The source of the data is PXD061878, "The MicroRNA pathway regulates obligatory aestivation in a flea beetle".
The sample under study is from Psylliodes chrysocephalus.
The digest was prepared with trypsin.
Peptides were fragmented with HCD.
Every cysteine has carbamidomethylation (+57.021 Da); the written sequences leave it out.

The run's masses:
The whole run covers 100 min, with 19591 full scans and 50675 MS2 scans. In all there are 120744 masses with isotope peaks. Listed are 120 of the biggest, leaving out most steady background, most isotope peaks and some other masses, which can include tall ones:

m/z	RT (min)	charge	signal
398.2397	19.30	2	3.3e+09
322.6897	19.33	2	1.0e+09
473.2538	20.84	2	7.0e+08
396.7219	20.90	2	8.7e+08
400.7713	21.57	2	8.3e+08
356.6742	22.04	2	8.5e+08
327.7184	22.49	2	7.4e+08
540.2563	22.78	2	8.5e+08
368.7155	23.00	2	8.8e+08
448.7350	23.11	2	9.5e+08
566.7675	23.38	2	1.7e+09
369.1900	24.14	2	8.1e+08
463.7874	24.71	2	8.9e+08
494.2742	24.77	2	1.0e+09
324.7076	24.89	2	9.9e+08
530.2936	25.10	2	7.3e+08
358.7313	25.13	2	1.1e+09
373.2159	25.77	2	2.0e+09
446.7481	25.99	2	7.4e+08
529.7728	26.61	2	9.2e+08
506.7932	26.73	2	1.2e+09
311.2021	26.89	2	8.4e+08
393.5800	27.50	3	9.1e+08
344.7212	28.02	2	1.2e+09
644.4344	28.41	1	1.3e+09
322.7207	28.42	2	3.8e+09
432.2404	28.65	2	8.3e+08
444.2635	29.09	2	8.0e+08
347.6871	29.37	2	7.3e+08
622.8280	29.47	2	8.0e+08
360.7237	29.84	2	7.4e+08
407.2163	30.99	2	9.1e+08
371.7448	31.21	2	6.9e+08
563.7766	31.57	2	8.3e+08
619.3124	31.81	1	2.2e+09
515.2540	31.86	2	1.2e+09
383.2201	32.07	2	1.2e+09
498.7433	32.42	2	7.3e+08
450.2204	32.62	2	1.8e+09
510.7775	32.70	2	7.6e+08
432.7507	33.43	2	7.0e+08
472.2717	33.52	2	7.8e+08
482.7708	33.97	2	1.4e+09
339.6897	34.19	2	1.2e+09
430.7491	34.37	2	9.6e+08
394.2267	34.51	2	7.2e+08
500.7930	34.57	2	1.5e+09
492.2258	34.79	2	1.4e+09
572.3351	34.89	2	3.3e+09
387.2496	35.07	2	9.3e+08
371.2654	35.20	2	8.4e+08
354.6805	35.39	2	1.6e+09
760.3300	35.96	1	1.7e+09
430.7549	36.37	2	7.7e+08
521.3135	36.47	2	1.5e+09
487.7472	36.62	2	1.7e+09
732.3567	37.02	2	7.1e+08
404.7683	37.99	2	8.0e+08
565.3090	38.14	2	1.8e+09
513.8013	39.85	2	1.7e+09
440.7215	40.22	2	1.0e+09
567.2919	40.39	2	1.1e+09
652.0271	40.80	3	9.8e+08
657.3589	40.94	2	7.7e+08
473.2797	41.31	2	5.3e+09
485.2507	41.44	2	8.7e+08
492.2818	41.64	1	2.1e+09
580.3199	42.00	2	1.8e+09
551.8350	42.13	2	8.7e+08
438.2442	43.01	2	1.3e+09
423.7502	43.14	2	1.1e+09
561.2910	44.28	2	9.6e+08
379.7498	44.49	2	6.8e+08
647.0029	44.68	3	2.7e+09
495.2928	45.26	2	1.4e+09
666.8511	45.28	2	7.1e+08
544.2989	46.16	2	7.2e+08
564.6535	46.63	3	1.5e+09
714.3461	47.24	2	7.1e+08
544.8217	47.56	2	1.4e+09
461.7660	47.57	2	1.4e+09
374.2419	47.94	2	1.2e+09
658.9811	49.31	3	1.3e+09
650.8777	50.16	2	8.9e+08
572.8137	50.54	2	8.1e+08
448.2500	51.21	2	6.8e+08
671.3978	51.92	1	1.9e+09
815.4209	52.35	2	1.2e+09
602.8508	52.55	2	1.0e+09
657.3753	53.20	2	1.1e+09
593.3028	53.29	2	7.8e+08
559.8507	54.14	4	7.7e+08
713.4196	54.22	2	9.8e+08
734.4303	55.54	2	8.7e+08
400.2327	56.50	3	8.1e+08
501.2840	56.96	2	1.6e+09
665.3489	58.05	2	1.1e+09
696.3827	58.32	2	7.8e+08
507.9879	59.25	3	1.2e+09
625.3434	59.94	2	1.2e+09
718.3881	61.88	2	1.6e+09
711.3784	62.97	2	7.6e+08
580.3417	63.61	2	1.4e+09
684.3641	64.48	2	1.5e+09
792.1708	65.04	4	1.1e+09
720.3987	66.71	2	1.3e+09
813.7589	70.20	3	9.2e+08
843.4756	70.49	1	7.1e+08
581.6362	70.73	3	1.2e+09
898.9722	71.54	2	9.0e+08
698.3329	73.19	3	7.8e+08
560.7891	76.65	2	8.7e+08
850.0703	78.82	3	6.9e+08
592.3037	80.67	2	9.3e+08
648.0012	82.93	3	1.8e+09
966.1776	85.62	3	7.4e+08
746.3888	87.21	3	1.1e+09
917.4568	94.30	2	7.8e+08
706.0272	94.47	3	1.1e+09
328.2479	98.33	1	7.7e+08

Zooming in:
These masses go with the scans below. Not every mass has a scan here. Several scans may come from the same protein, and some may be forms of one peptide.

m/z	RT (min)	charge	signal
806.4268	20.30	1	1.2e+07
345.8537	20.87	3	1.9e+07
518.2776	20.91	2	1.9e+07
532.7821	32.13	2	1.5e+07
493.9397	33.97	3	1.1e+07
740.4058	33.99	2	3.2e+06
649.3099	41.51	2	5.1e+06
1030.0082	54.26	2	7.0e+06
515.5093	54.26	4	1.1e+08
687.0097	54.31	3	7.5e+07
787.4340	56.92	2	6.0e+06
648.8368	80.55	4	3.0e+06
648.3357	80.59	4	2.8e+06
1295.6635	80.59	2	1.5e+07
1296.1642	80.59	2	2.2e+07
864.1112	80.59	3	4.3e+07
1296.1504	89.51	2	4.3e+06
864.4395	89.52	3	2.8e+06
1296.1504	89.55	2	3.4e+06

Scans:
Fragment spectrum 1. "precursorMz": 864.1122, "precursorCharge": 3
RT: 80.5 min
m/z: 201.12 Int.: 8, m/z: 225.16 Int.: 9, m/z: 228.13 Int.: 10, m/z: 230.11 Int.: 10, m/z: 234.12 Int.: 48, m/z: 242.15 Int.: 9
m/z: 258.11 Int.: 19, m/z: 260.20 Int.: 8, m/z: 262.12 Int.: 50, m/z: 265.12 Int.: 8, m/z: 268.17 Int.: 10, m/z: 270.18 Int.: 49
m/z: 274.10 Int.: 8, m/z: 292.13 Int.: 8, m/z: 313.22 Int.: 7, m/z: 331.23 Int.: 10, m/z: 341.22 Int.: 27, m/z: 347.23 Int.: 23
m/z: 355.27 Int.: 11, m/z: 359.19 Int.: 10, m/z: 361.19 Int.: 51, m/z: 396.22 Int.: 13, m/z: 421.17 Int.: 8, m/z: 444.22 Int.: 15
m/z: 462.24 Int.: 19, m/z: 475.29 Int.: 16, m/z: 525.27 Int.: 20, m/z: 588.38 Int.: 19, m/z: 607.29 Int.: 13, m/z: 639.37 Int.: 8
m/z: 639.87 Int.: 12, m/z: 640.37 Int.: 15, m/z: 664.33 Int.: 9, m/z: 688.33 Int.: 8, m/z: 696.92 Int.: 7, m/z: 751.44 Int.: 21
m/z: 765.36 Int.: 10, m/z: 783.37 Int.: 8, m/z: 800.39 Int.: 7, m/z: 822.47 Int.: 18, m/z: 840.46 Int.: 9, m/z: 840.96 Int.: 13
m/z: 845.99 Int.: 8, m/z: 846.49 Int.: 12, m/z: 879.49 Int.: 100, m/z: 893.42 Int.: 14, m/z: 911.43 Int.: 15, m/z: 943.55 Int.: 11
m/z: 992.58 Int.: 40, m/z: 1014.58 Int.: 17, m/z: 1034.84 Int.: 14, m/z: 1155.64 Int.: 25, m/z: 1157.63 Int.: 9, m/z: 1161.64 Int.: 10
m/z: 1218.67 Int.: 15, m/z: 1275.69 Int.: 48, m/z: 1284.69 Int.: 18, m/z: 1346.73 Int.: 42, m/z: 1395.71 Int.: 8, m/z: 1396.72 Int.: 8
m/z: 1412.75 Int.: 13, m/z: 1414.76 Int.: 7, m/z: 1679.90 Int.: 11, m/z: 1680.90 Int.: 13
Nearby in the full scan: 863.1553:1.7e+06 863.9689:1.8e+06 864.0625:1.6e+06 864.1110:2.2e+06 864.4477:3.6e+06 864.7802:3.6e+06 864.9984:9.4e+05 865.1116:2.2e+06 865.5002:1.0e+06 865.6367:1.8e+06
Peptide candidates:
  NFVTYGTQPAVQEYLGAYLQSLK | 99%
Source protein: Enoyl-CoA delta isomerase 1, mitochondrial (PSYICH_LOCUS3937, A0A9P0CJ71)
Fragment annotation: 260.20 y2; 347.23 y3; 475.29 y4; 588.38 y5; 751.44 y6; 822.47 y7; 879.49 y8; 992.58 y9; 1155.64 y10; 1284.69 y11; 1412.75 y12; 1679.90 y15; 840.46 y15++; 262.12 b2; 361.19 b3; 462.24 b4; 783.37 b7; 911.43 b8; 1395.71 y12-NH3; 444.22 b4-H2O; 607.29 b5-H2O; 765.36 b7-H2O; 893.42 b8-H2O; 234.12 a2; 201.12 int VT; 228.13 int VQ; 230.11 int TQ; 242.15 int LQ; 258.11 int QE; 265.12 int TY; 268.17 int PAV; 292.13 int GAY; 396.22 int QPAV; 525.27 int PAVQE; 688.33 int PAVQEY; 840.96 y15++ 13C; 1396.72 y12-NH3 13C; 1680.90 y15 13C
Apparently also in the isolation window: IGVIAGGFADAEALIALK, 2+, precursor 865.00. Ions: 270.18 b3; 331.23 y3; 943.55 y9; 1014.58 y10; 1218.67 y12; 1275.69 y13; 1346.73 y14

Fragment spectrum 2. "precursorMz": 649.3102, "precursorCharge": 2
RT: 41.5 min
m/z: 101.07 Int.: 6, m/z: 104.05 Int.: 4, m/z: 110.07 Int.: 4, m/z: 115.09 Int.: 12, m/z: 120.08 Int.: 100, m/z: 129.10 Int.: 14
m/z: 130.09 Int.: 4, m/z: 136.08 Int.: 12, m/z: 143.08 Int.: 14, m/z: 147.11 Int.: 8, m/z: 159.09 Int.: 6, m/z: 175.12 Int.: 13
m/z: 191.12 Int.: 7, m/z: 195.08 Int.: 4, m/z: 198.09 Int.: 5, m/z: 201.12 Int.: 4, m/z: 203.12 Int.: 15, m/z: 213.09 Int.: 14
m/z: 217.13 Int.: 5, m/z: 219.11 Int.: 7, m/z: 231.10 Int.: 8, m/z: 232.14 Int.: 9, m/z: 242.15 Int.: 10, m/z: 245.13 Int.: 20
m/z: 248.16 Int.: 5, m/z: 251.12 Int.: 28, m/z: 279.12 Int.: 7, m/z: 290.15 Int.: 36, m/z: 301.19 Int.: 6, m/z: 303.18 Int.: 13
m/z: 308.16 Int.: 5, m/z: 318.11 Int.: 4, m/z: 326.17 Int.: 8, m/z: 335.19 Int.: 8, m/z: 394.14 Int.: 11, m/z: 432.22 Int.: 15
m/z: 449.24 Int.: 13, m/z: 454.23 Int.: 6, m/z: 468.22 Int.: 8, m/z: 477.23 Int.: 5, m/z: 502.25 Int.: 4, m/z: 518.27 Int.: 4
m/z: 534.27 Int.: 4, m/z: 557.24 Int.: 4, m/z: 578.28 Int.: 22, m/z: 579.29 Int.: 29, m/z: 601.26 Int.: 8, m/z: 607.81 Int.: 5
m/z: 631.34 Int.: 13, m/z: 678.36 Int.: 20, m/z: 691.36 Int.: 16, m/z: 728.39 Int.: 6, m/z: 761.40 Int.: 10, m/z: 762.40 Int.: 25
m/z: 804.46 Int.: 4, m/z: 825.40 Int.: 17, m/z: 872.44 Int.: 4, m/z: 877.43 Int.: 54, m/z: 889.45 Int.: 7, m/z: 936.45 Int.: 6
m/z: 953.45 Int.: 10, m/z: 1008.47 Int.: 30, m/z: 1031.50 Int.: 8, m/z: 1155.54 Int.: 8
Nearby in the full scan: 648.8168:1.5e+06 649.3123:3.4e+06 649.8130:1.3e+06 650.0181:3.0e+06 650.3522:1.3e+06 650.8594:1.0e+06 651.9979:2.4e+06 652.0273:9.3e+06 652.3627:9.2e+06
Peptide candidates:
  AAFMDAIENSTK | 99%
Source protein: Pyrroline-5-carboxylate reductase (PSYICH_LOCUS10584, A0A9P0GH33)
Fragment annotation: 147.11 y1; 248.16 y2; 335.19 y3; 449.24 y4; 578.28 y5; 691.36 y6; 762.40 y7; 877.43 y8; 1008.47 y9; 1155.54 y10; 143.08 b2; 290.15 b3; 129.10 y1-H2O; 130.09 y1-NH3; 115.09 a2; 191.12 int AF-CO; 219.11 int AF; 251.12 int FM-CO; 279.12 int FM; 318.11 int MDA; 394.14 int FMD; 104.05 imm M; 120.08 imm F

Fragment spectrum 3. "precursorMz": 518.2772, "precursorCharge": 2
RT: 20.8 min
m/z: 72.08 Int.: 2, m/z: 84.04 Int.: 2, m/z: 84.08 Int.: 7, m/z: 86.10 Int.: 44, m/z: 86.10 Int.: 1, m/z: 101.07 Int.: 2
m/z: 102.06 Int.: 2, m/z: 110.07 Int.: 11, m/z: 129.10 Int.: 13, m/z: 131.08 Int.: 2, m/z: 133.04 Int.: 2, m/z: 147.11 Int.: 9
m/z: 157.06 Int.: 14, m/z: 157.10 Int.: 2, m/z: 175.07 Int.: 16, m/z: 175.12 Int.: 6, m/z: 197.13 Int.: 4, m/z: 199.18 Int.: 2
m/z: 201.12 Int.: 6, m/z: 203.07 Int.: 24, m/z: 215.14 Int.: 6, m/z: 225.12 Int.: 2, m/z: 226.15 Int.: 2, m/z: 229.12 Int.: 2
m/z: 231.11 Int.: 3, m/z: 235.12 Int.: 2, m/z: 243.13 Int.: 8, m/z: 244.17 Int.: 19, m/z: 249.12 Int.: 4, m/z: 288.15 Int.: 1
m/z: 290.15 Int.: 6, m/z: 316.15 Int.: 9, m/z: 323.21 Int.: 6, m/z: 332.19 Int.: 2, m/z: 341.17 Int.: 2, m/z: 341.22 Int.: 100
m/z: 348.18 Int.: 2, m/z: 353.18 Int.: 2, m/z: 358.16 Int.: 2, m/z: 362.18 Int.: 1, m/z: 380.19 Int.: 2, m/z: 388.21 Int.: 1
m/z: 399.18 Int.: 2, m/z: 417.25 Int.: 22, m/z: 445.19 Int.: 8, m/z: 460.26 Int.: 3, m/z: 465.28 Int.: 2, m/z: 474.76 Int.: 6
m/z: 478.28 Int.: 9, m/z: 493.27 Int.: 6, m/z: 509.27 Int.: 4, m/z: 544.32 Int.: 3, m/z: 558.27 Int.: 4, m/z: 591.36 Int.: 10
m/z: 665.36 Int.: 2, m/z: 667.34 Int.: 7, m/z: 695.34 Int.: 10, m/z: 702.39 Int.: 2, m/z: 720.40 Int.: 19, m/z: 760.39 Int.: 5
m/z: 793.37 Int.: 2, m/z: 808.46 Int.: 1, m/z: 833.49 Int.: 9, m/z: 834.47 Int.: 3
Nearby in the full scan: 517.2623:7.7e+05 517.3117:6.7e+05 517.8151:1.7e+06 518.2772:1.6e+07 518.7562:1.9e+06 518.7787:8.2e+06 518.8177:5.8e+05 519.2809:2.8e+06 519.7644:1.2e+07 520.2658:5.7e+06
Peptide candidates:
  SDLELHPPK | 99%
Source protein: Cytochrome c1, heme protein, mitochondrial (PSYICH_LOCUS10182, A0A9P0D3K0)
Fragment annotation: 147.11 y1; 244.17 y2; 341.22 y3; 478.28 y4; 591.36 y5; 720.40 y6; 833.49 y7; 417.25 y7++; 474.76 y8++; 203.07 b2; 316.15 b3; 445.19 b4; 558.27 b5; 695.34 b6; 129.10 y1-H2O; 226.15 y2-H2O; 323.21 y3-H2O; 460.26 y4-H2O; 702.39 y6-H2O; 175.07 a2; 288.15 a3; 667.34 a6; 509.27 p-H2O++; 201.12 int DL-CO; 215.14 int LE-CO; 225.12 int LE-H2O; 229.12 int DL; 235.12 int HP; 243.13 int LE; 358.16 int DLE; 362.18 int ELH-H2O; 380.19 int ELH; 84.04 imm E-H2O; 84.08 imm K-NH3; 86.10 imm L/I; 102.06 imm E; 110.07 imm H

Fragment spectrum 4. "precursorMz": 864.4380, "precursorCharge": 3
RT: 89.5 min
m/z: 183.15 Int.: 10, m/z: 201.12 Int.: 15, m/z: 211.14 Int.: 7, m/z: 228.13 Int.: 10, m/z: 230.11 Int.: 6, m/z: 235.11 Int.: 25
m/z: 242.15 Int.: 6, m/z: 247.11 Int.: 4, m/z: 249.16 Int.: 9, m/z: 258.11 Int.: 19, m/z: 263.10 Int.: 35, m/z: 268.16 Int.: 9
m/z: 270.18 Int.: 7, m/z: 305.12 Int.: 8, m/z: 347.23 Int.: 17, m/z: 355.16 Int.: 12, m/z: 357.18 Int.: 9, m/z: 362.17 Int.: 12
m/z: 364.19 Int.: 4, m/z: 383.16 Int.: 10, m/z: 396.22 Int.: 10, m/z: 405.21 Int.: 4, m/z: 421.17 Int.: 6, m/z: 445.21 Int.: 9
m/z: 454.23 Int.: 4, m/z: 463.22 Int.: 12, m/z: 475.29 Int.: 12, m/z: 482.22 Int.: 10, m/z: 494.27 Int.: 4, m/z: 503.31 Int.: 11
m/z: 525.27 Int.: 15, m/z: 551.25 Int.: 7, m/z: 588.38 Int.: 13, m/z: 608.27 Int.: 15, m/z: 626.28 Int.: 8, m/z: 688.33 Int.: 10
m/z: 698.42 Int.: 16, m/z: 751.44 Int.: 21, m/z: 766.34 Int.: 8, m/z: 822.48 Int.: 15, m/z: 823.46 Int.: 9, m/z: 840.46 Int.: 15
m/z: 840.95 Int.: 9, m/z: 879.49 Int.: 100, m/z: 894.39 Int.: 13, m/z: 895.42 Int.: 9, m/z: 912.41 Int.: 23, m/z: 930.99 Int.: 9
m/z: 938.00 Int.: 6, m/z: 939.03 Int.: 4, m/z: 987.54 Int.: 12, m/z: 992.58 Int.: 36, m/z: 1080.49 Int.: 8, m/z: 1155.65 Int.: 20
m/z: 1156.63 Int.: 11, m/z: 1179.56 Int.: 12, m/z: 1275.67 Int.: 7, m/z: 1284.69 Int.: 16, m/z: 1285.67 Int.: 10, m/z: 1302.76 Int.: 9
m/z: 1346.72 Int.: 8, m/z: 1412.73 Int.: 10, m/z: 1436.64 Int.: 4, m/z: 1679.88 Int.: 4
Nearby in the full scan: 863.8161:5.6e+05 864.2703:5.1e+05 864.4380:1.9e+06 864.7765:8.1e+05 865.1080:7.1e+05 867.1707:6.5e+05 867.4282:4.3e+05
Compared with scan 1, this peptide measures about 0.98 Da heavier. Recurring here: that scan's y7, y8, y9, y10, y11, y12, y15 and y15++. Shifted by that mass: that scan's b2 to 263.10, b3 to 362.17, b4 to 463.22, b8 to 912.41.
Peptide candidates:
  N[Deamidated]FVTYGTQPAVQEYLGAYLQSLK | 99%
Source protein: Enoyl-CoA delta isomerase 1, mitochondrial (PSYICH_LOCUS3937, A0A9P0CJ71)
Fragment annotation: 347.23 y3; 475.29 y4; 588.38 y5; 751.44 y6; 822.48 y7; 879.49 y8; 992.58 y9; 1155.65 y10; 1284.69 y11; 1412.73 y12; 1679.88 y15; 840.46 y15++; 263.10 b2; 362.17 b3; 463.22 b4; 626.28 b5; 912.41 b8; 1080.49 b10; 1179.56 b11; 1436.64 b13; 445.21 b4-H2O; 608.27 b5-H2O; 766.34 b7-H2O; 894.39 b8-H2O; 235.11 a2; 201.12 int VT; 228.13 int VQ; 230.11 int TQ; 242.15 int LQ; 258.11 int QE; 268.16 int PAV; 357.18 int VQE; 364.19 int VTY; 396.22 int QPAV; 405.21 int YLQ; 525.27 int PAVQE; 688.33 int PAVQEY

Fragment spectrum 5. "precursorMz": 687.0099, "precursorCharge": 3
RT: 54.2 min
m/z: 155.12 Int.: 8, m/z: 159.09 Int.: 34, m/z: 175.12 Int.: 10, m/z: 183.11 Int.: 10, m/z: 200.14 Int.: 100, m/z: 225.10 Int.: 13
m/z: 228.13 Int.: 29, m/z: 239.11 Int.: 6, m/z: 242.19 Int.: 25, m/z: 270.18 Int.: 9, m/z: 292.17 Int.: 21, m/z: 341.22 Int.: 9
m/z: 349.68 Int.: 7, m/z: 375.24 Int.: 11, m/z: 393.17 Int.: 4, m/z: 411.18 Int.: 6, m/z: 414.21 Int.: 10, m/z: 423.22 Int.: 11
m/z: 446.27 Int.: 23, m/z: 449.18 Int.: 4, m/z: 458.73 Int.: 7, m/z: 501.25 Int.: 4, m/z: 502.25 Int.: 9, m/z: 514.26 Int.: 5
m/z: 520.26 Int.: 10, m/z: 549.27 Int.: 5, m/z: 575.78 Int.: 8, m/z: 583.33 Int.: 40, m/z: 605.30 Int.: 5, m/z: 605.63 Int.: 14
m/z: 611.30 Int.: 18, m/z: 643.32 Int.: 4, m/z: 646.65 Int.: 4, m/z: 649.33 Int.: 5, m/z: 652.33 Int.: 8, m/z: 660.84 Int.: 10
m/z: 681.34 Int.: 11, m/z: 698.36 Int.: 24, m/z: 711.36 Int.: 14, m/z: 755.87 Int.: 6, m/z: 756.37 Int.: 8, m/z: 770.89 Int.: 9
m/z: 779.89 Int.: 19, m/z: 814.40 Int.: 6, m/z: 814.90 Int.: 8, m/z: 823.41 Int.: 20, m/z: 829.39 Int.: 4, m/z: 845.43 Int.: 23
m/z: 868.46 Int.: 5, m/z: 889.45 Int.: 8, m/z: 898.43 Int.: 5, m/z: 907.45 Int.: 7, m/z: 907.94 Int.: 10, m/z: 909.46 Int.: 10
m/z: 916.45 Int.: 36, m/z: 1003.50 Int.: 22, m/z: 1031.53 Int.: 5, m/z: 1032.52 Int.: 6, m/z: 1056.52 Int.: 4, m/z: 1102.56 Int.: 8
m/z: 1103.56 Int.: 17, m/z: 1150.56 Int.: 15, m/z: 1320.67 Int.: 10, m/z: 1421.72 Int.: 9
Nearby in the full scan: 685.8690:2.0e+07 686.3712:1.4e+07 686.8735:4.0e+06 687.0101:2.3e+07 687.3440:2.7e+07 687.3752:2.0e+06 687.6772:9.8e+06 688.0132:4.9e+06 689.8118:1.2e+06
Peptide candidates:
  NIWSHTGLFSAFDHASIR | 99%
Source protein: Cytochrome c1, heme protein, mitochondrial (PSYICH_LOCUS10182, A0A9P0D3K0)
Fragment annotation: 175.12 y1; 375.24 y3; 446.27 y4; 583.33 y5; 292.17 y5++; 698.36 y6; 349.68 y6++; 845.43 y7; 423.22 y7++; 458.73 y8++; 1003.50 y9; 502.25 y9++; 1150.56 y10; 575.78 y10++; 1320.67 y12; 660.84 y12++; 1421.72 y13; 711.36 y13++; 779.89 y14++; 823.41 y15++; 549.27 y15+++; 611.30 y16+++; 228.13 b2; 414.21 b3; 501.25 b4; 909.46 b8; 1056.52 b9; 681.34 b12++; 652.33 y12-NH3++; 770.89 y14-H2O++; 814.40 y15-H2O++; 814.90 y15-NH3++; 907.45 y16-H2O++; 907.94 y16-NH3++; 200.14 a2; 225.10 int SH; 239.11 int HT; 393.17 int WSH-H2O; 411.18 int WSH; 159.09 imm W

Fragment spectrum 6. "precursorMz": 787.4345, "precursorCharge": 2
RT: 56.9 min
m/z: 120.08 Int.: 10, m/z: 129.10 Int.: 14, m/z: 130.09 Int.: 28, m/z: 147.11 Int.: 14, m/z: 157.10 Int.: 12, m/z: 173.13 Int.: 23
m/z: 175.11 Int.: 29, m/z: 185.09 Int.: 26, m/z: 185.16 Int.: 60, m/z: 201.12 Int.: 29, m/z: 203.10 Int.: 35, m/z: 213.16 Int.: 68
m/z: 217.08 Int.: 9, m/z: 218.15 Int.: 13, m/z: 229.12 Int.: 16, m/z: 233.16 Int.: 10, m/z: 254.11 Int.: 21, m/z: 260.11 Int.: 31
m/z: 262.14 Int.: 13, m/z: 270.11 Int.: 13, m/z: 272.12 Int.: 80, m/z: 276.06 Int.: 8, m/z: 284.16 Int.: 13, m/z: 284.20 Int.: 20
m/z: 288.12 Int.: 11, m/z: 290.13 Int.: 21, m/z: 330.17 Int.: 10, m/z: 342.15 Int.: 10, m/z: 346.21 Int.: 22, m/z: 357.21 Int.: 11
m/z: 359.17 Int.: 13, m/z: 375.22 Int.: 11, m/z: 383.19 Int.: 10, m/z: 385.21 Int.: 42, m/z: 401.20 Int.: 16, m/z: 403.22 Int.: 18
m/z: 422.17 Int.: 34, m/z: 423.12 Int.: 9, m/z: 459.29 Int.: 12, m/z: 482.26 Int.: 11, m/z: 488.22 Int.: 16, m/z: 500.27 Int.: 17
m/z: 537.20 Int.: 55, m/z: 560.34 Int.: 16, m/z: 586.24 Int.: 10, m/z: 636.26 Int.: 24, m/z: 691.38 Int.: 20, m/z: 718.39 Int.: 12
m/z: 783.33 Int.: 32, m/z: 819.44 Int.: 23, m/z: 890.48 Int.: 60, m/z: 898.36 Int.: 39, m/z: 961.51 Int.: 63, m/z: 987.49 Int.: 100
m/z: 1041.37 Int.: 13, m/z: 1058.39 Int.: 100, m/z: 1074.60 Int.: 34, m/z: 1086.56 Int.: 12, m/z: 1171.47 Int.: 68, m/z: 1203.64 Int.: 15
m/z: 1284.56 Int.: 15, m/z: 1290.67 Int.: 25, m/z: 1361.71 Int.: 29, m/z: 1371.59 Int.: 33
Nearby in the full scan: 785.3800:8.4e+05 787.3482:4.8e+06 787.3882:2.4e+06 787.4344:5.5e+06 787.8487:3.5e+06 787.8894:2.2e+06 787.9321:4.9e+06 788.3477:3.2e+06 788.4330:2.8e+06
Peptide candidates:
  VLASELAAQMTLGAAK | 99%
Source protein: Pyrroline-5-carboxylate reductase (PSYICH_LOCUS10584, A0A9P0GH33)
Fragment annotation: 147.11 y1; 218.15 y2; 346.21 y4; 459.29 y5; 560.34 y6; 691.38 y7; 819.44 y8; 890.48 y9; 961.51 y10; 1074.60 y11; 1203.64 y12; 1290.67 y13; 1361.71 y14; 213.16 b2; 284.20 b3; 500.27 b5; 129.10 y1-H2O; 130.09 y1-NH3; 201.12 y2-NH3; 482.26 b5-H2O; 185.16 a2; 270.11 int ASE-H2O; 288.12 int ASE; 330.17 int SEL; 385.21 int ELAA; 401.20 int LASE

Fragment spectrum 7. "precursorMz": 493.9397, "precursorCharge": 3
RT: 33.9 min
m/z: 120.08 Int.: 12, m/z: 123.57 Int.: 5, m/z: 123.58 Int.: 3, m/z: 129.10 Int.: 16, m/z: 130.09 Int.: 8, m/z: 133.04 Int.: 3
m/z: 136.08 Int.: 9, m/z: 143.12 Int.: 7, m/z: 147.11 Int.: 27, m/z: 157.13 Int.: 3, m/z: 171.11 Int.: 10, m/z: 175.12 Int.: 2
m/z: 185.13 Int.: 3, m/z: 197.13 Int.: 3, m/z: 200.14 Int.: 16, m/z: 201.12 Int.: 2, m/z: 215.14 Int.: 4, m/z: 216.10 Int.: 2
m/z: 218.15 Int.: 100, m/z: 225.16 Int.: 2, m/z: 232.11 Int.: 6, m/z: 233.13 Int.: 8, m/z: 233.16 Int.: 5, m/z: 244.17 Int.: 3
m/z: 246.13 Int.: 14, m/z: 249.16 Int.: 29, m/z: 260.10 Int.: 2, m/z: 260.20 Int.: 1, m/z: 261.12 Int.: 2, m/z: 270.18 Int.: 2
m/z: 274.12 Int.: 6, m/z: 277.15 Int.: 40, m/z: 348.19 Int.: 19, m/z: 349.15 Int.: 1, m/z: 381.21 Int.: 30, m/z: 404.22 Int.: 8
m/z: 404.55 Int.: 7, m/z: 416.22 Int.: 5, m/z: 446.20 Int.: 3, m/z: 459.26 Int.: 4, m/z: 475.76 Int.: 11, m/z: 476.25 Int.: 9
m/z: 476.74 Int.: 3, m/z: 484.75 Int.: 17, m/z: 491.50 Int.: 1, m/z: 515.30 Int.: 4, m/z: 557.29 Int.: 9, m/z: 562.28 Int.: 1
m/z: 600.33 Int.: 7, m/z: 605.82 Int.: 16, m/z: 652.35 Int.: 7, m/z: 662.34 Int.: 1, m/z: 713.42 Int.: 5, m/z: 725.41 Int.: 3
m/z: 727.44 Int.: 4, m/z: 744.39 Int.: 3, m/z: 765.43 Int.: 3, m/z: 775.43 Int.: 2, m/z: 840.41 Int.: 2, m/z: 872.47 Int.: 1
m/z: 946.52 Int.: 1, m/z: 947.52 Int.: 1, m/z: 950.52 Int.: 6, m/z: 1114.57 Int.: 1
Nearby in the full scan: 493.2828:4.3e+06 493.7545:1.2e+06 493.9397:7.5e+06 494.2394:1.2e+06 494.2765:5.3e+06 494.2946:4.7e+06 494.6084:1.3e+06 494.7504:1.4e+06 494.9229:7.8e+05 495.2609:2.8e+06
Peptide candidates:
  GLVPYGQIHVSGPR | 99%
Source protein: Pyrroline-5-carboxylate reductase (PSYICH_LOCUS10584, A0A9P0GH33)
Fragment annotation: 175.12 y1; 416.22 y4; 515.30 y5; 652.35 y6; 765.43 y7; 950.52 y9; 475.76 y9++; 557.29 y10++; 605.82 y11++; 171.11 b2; 270.18 b3; 143.12 a2; 136.08 imm Y

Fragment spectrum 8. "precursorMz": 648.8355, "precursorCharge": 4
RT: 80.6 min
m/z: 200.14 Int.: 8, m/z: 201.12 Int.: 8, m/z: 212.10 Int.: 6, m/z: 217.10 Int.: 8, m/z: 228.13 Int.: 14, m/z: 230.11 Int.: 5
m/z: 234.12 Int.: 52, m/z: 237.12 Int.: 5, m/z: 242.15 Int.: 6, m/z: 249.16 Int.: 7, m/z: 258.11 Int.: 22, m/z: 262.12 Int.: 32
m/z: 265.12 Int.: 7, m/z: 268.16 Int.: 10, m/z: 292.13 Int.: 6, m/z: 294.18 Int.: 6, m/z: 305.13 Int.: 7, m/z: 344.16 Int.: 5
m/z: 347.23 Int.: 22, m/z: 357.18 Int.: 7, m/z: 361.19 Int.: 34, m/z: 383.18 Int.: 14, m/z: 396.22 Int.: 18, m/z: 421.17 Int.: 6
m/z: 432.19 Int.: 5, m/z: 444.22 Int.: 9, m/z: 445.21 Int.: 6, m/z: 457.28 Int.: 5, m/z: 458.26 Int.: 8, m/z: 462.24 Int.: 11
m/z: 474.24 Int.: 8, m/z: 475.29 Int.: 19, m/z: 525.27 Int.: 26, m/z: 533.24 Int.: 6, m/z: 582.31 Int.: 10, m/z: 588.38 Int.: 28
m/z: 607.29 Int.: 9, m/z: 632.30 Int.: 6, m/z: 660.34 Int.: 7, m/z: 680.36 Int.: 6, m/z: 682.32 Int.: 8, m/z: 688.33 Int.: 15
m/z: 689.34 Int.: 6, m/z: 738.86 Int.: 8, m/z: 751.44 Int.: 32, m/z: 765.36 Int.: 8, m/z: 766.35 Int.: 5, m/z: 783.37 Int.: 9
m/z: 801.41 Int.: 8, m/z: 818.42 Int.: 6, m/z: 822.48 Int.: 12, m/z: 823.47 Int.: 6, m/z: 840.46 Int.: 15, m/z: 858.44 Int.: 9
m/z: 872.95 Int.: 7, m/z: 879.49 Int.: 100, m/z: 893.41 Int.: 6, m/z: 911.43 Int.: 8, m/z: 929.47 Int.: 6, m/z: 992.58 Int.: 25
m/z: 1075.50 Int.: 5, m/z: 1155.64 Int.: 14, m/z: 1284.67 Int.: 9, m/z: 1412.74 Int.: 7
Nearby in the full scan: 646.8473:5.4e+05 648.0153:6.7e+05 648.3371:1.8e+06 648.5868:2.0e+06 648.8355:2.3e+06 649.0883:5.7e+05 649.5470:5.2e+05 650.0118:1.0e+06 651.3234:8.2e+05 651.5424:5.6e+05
Peptide candidates:
  NFVTYGTQPAVQEYLGAYLQSLK at M+2 | 99%
Source protein: Enoyl-CoA delta isomerase 1, mitochondrial (PSYICH_LOCUS3937, A0A9P0CJ71)
Fragment annotation: 347.23 y3; 475.29 y4; 588.38 y5; 751.44 y6; 879.49 y8; 992.58 y9; 1155.64 y10; 1284.67 y11; 1412.74 y12; 840.46 y15++; 262.12 b2; 361.19 b3; 462.24 b4; 682.32 b6; 783.37 b7; 911.43 b8; 457.28 y4-H2O; 458.26 y4-NH3; 344.16 b3-NH3; 444.22 b4-H2O; 607.29 b5-H2O; 765.36 b7-H2O; 766.35 b7-NH3; 893.41 b8-H2O; 234.12 a2; 200.14 int VQ-CO; 201.12 int VT; 212.10 int TQ-H2O; 228.13 int VQ; 230.11 int TQ; 237.12 int TY-CO; 242.15 int LQ; 258.11 int QE; 265.12 int TY; 268.16 int PAV; 292.13 int GAY; 357.18 int VQE; 396.22 int QPAV; 421.17 int QEY; 525.27 int PAVQE

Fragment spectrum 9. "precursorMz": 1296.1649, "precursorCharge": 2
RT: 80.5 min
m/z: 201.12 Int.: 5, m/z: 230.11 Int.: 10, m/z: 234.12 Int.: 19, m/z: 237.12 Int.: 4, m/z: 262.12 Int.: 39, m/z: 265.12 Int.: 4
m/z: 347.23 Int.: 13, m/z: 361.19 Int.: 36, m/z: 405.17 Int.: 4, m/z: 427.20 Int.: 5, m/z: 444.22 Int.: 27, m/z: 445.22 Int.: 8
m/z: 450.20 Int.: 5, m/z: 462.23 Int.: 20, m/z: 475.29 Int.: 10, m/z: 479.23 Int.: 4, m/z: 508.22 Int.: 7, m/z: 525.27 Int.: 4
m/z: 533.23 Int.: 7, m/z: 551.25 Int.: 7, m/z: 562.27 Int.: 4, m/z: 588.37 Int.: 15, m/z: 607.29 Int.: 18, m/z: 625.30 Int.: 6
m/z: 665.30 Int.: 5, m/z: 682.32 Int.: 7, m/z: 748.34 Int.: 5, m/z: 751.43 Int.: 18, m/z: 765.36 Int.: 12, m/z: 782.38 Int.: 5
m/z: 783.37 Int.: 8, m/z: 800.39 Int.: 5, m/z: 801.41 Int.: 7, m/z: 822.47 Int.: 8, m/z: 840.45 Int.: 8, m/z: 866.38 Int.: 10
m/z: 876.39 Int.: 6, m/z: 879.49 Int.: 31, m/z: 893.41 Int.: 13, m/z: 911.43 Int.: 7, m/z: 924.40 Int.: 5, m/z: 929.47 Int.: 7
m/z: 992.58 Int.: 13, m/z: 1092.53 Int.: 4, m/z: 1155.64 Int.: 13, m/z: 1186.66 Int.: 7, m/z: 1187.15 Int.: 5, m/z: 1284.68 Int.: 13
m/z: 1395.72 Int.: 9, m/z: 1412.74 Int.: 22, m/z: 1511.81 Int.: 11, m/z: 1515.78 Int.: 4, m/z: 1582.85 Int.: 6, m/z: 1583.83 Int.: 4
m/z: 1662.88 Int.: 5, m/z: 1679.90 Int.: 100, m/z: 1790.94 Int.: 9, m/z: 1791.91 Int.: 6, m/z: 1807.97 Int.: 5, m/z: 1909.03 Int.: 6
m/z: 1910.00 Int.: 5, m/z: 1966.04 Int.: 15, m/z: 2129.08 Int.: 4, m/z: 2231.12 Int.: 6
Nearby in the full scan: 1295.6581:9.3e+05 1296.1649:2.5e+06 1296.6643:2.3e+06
Peptide candidates:
  NFVTYGTQPAVQEYLGAYLQSLK at M+1 | 99%
Source protein: Enoyl-CoA delta isomerase 1, mitochondrial (PSYICH_LOCUS3937, A0A9P0CJ71)
Fragment annotation: 347.23 y3; 475.29 y4; 588.37 y5; 751.43 y6; 822.47 y7; 879.49 y8; 992.58 y9; 1155.64 y10; 1284.68 y11; 1412.74 y12; 1511.81 y13; 1582.85 y14; 1679.90 y15; 840.45 y15++; 1807.97 y16; 1966.04 y18; 2129.08 y19; 262.12 b2; 361.19 b3; 462.23 b4; 625.30 b5; 682.32 b6; 783.37 b7; 911.43 b8; 1395.72 y12-NH3; 1662.88 y15-NH3; 1790.94 y16-NH3; 444.22 b4-H2O; 607.29 b5-H2O; 665.30 b6-NH3; 765.36 b7-H2O; 893.41 b8-H2O; 234.12 a2; 201.12 int VT; 230.11 int TQ; 237.12 int TY-CO; 265.12 int TY; 450.20 int YGTQ; 525.27 int PAVQE

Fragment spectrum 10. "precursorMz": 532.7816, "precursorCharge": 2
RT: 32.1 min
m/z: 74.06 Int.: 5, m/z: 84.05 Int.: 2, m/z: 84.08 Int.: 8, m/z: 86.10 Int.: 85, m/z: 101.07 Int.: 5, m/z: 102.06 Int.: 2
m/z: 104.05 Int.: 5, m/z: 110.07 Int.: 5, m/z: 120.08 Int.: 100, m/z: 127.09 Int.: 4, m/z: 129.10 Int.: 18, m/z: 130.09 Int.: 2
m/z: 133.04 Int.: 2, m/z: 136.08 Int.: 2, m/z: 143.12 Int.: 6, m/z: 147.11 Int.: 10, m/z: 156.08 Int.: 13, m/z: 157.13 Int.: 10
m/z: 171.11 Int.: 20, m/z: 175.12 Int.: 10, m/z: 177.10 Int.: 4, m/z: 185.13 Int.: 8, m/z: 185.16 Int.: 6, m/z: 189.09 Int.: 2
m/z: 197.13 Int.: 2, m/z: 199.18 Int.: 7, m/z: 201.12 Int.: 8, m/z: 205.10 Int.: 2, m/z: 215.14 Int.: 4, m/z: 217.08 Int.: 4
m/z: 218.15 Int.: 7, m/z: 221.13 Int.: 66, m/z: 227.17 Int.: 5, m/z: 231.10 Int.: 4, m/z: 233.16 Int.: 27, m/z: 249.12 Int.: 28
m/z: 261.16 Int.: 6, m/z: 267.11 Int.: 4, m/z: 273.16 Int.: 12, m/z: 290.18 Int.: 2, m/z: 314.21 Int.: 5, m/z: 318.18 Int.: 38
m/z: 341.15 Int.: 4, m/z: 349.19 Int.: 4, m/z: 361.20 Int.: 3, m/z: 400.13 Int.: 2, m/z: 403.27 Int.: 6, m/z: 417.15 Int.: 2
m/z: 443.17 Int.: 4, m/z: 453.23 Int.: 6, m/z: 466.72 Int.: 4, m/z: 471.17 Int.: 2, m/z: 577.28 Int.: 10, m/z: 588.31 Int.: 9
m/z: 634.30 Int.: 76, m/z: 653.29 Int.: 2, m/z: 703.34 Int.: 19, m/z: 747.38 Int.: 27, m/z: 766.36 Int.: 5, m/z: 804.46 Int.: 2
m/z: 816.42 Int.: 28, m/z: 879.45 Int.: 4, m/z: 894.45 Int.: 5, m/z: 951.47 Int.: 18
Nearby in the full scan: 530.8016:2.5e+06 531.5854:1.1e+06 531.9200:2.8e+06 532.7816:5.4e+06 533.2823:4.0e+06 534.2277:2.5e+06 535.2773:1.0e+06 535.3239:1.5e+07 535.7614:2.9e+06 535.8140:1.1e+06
Peptide candidates:
  IGFIGGGNMAK | 99%
Source protein: Pyrroline-5-carboxylate reductase (PSYICH_LOCUS10584, A0A9P0GH33)
Fragment annotation: 147.11 y1; 218.15 y2; 349.19 y3; 577.28 y6; 634.30 y7; 747.38 y8; 894.45 y9; 951.47 y10; 171.11 b2; 318.18 b3; 129.10 y1-H2O; 130.09 y1-NH3; 201.12 y2-NH3; 143.12 a2; 290.18 a3; 177.10 int GF-CO; 205.10 int GF; 233.16 int FI-CO; 261.16 int FI; 84.08 imm K-NH3; 86.10 imm L/I; 104.05 imm M; 120.08 imm F

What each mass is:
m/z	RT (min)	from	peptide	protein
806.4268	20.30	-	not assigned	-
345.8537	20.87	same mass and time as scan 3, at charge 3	SDLELHPPK	Cytochrome c1, heme protein, mitochondrial (A0A9P0D3K0)
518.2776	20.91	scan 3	SDLELHPPK	Cytochrome c1, heme protein, mitochondrial (A0A9P0D3K0)
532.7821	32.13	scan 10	IGFIGGGNMAK	Pyrroline-5-carboxylate reductase (A0A9P0GH33)
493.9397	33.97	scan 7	GLVPYGQIHVSGPR	Pyrroline-5-carboxylate reductase (A0A9P0GH33)
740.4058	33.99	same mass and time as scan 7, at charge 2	GLVPYGQIHVSGPR	Pyrroline-5-carboxylate reductase (A0A9P0GH33)
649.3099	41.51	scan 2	AAFMDAIENSTK	Pyrroline-5-carboxylate reductase (A0A9P0GH33)
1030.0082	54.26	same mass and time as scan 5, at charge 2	NIWSHTGLFSAFDHASIR	Cytochrome c1, heme protein, mitochondrial (A0A9P0D3K0)
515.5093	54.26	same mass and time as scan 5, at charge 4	NIWSHTGLFSAFDHASIR	Cytochrome c1, heme protein, mitochondrial (A0A9P0D3K0)
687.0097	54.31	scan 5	NIWSHTGLFSAFDHASIR	Cytochrome c1, heme protein, mitochondrial (A0A9P0D3K0)
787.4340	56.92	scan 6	VLASELAAQMTLGAAK	Pyrroline-5-carboxylate reductase (A0A9P0GH33)
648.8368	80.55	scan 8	NFVTYGTQPAVQEYLGAYLQSLK at M+2	Enoyl-CoA delta isomerase 1, mitochondrial (A0A9P0CJ71)
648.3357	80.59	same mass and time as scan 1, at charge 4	NFVTYGTQPAVQEYLGAYLQSLK	Enoyl-CoA delta isomerase 1, mitochondrial (A0A9P0CJ71)
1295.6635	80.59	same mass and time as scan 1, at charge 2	NFVTYGTQPAVQEYLGAYLQSLK	Enoyl-CoA delta isomerase 1, mitochondrial (A0A9P0CJ71)
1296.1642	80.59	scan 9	NFVTYGTQPAVQEYLGAYLQSLK at M+1	Enoyl-CoA delta isomerase 1, mitochondrial (A0A9P0CJ71)
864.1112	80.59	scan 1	NFVTYGTQPAVQEYLGAYLQSLK	Enoyl-CoA delta isomerase 1, mitochondrial (A0A9P0CJ71)
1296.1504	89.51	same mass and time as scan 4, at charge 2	N[Deamidated]FVTYGTQPAVQEYLGAYLQSLK	Enoyl-CoA delta isomerase 1, mitochondrial (A0A9P0CJ71)
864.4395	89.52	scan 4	N[Deamidated]FVTYGTQPAVQEYLGAYLQSLK	Enoyl-CoA delta isomerase 1, mitochondrial (A0A9P0CJ71)
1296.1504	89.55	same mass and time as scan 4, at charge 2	N[Deamidated]FVTYGTQPAVQEYLGAYLQSLK	Enoyl-CoA delta isomerase 1, mitochondrial (A0A9P0CJ71)

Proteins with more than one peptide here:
- Scans 2, 6, 7 and 10: 4 peptides of Pyrroline-5-carboxylate reductase (PSYICH_LOCUS10584, A0A9P0GH33). These scans cover residues 14-24, 34-47, 210-225 and 262-273 of its 282 residues.
- Scans 3 and 5: 2 peptides of Cytochrome c1, heme protein, mitochondrial (PSYICH_LOCUS10182, A0A9P0D3K0). These scans cover residues 66-92 of its 306 residues.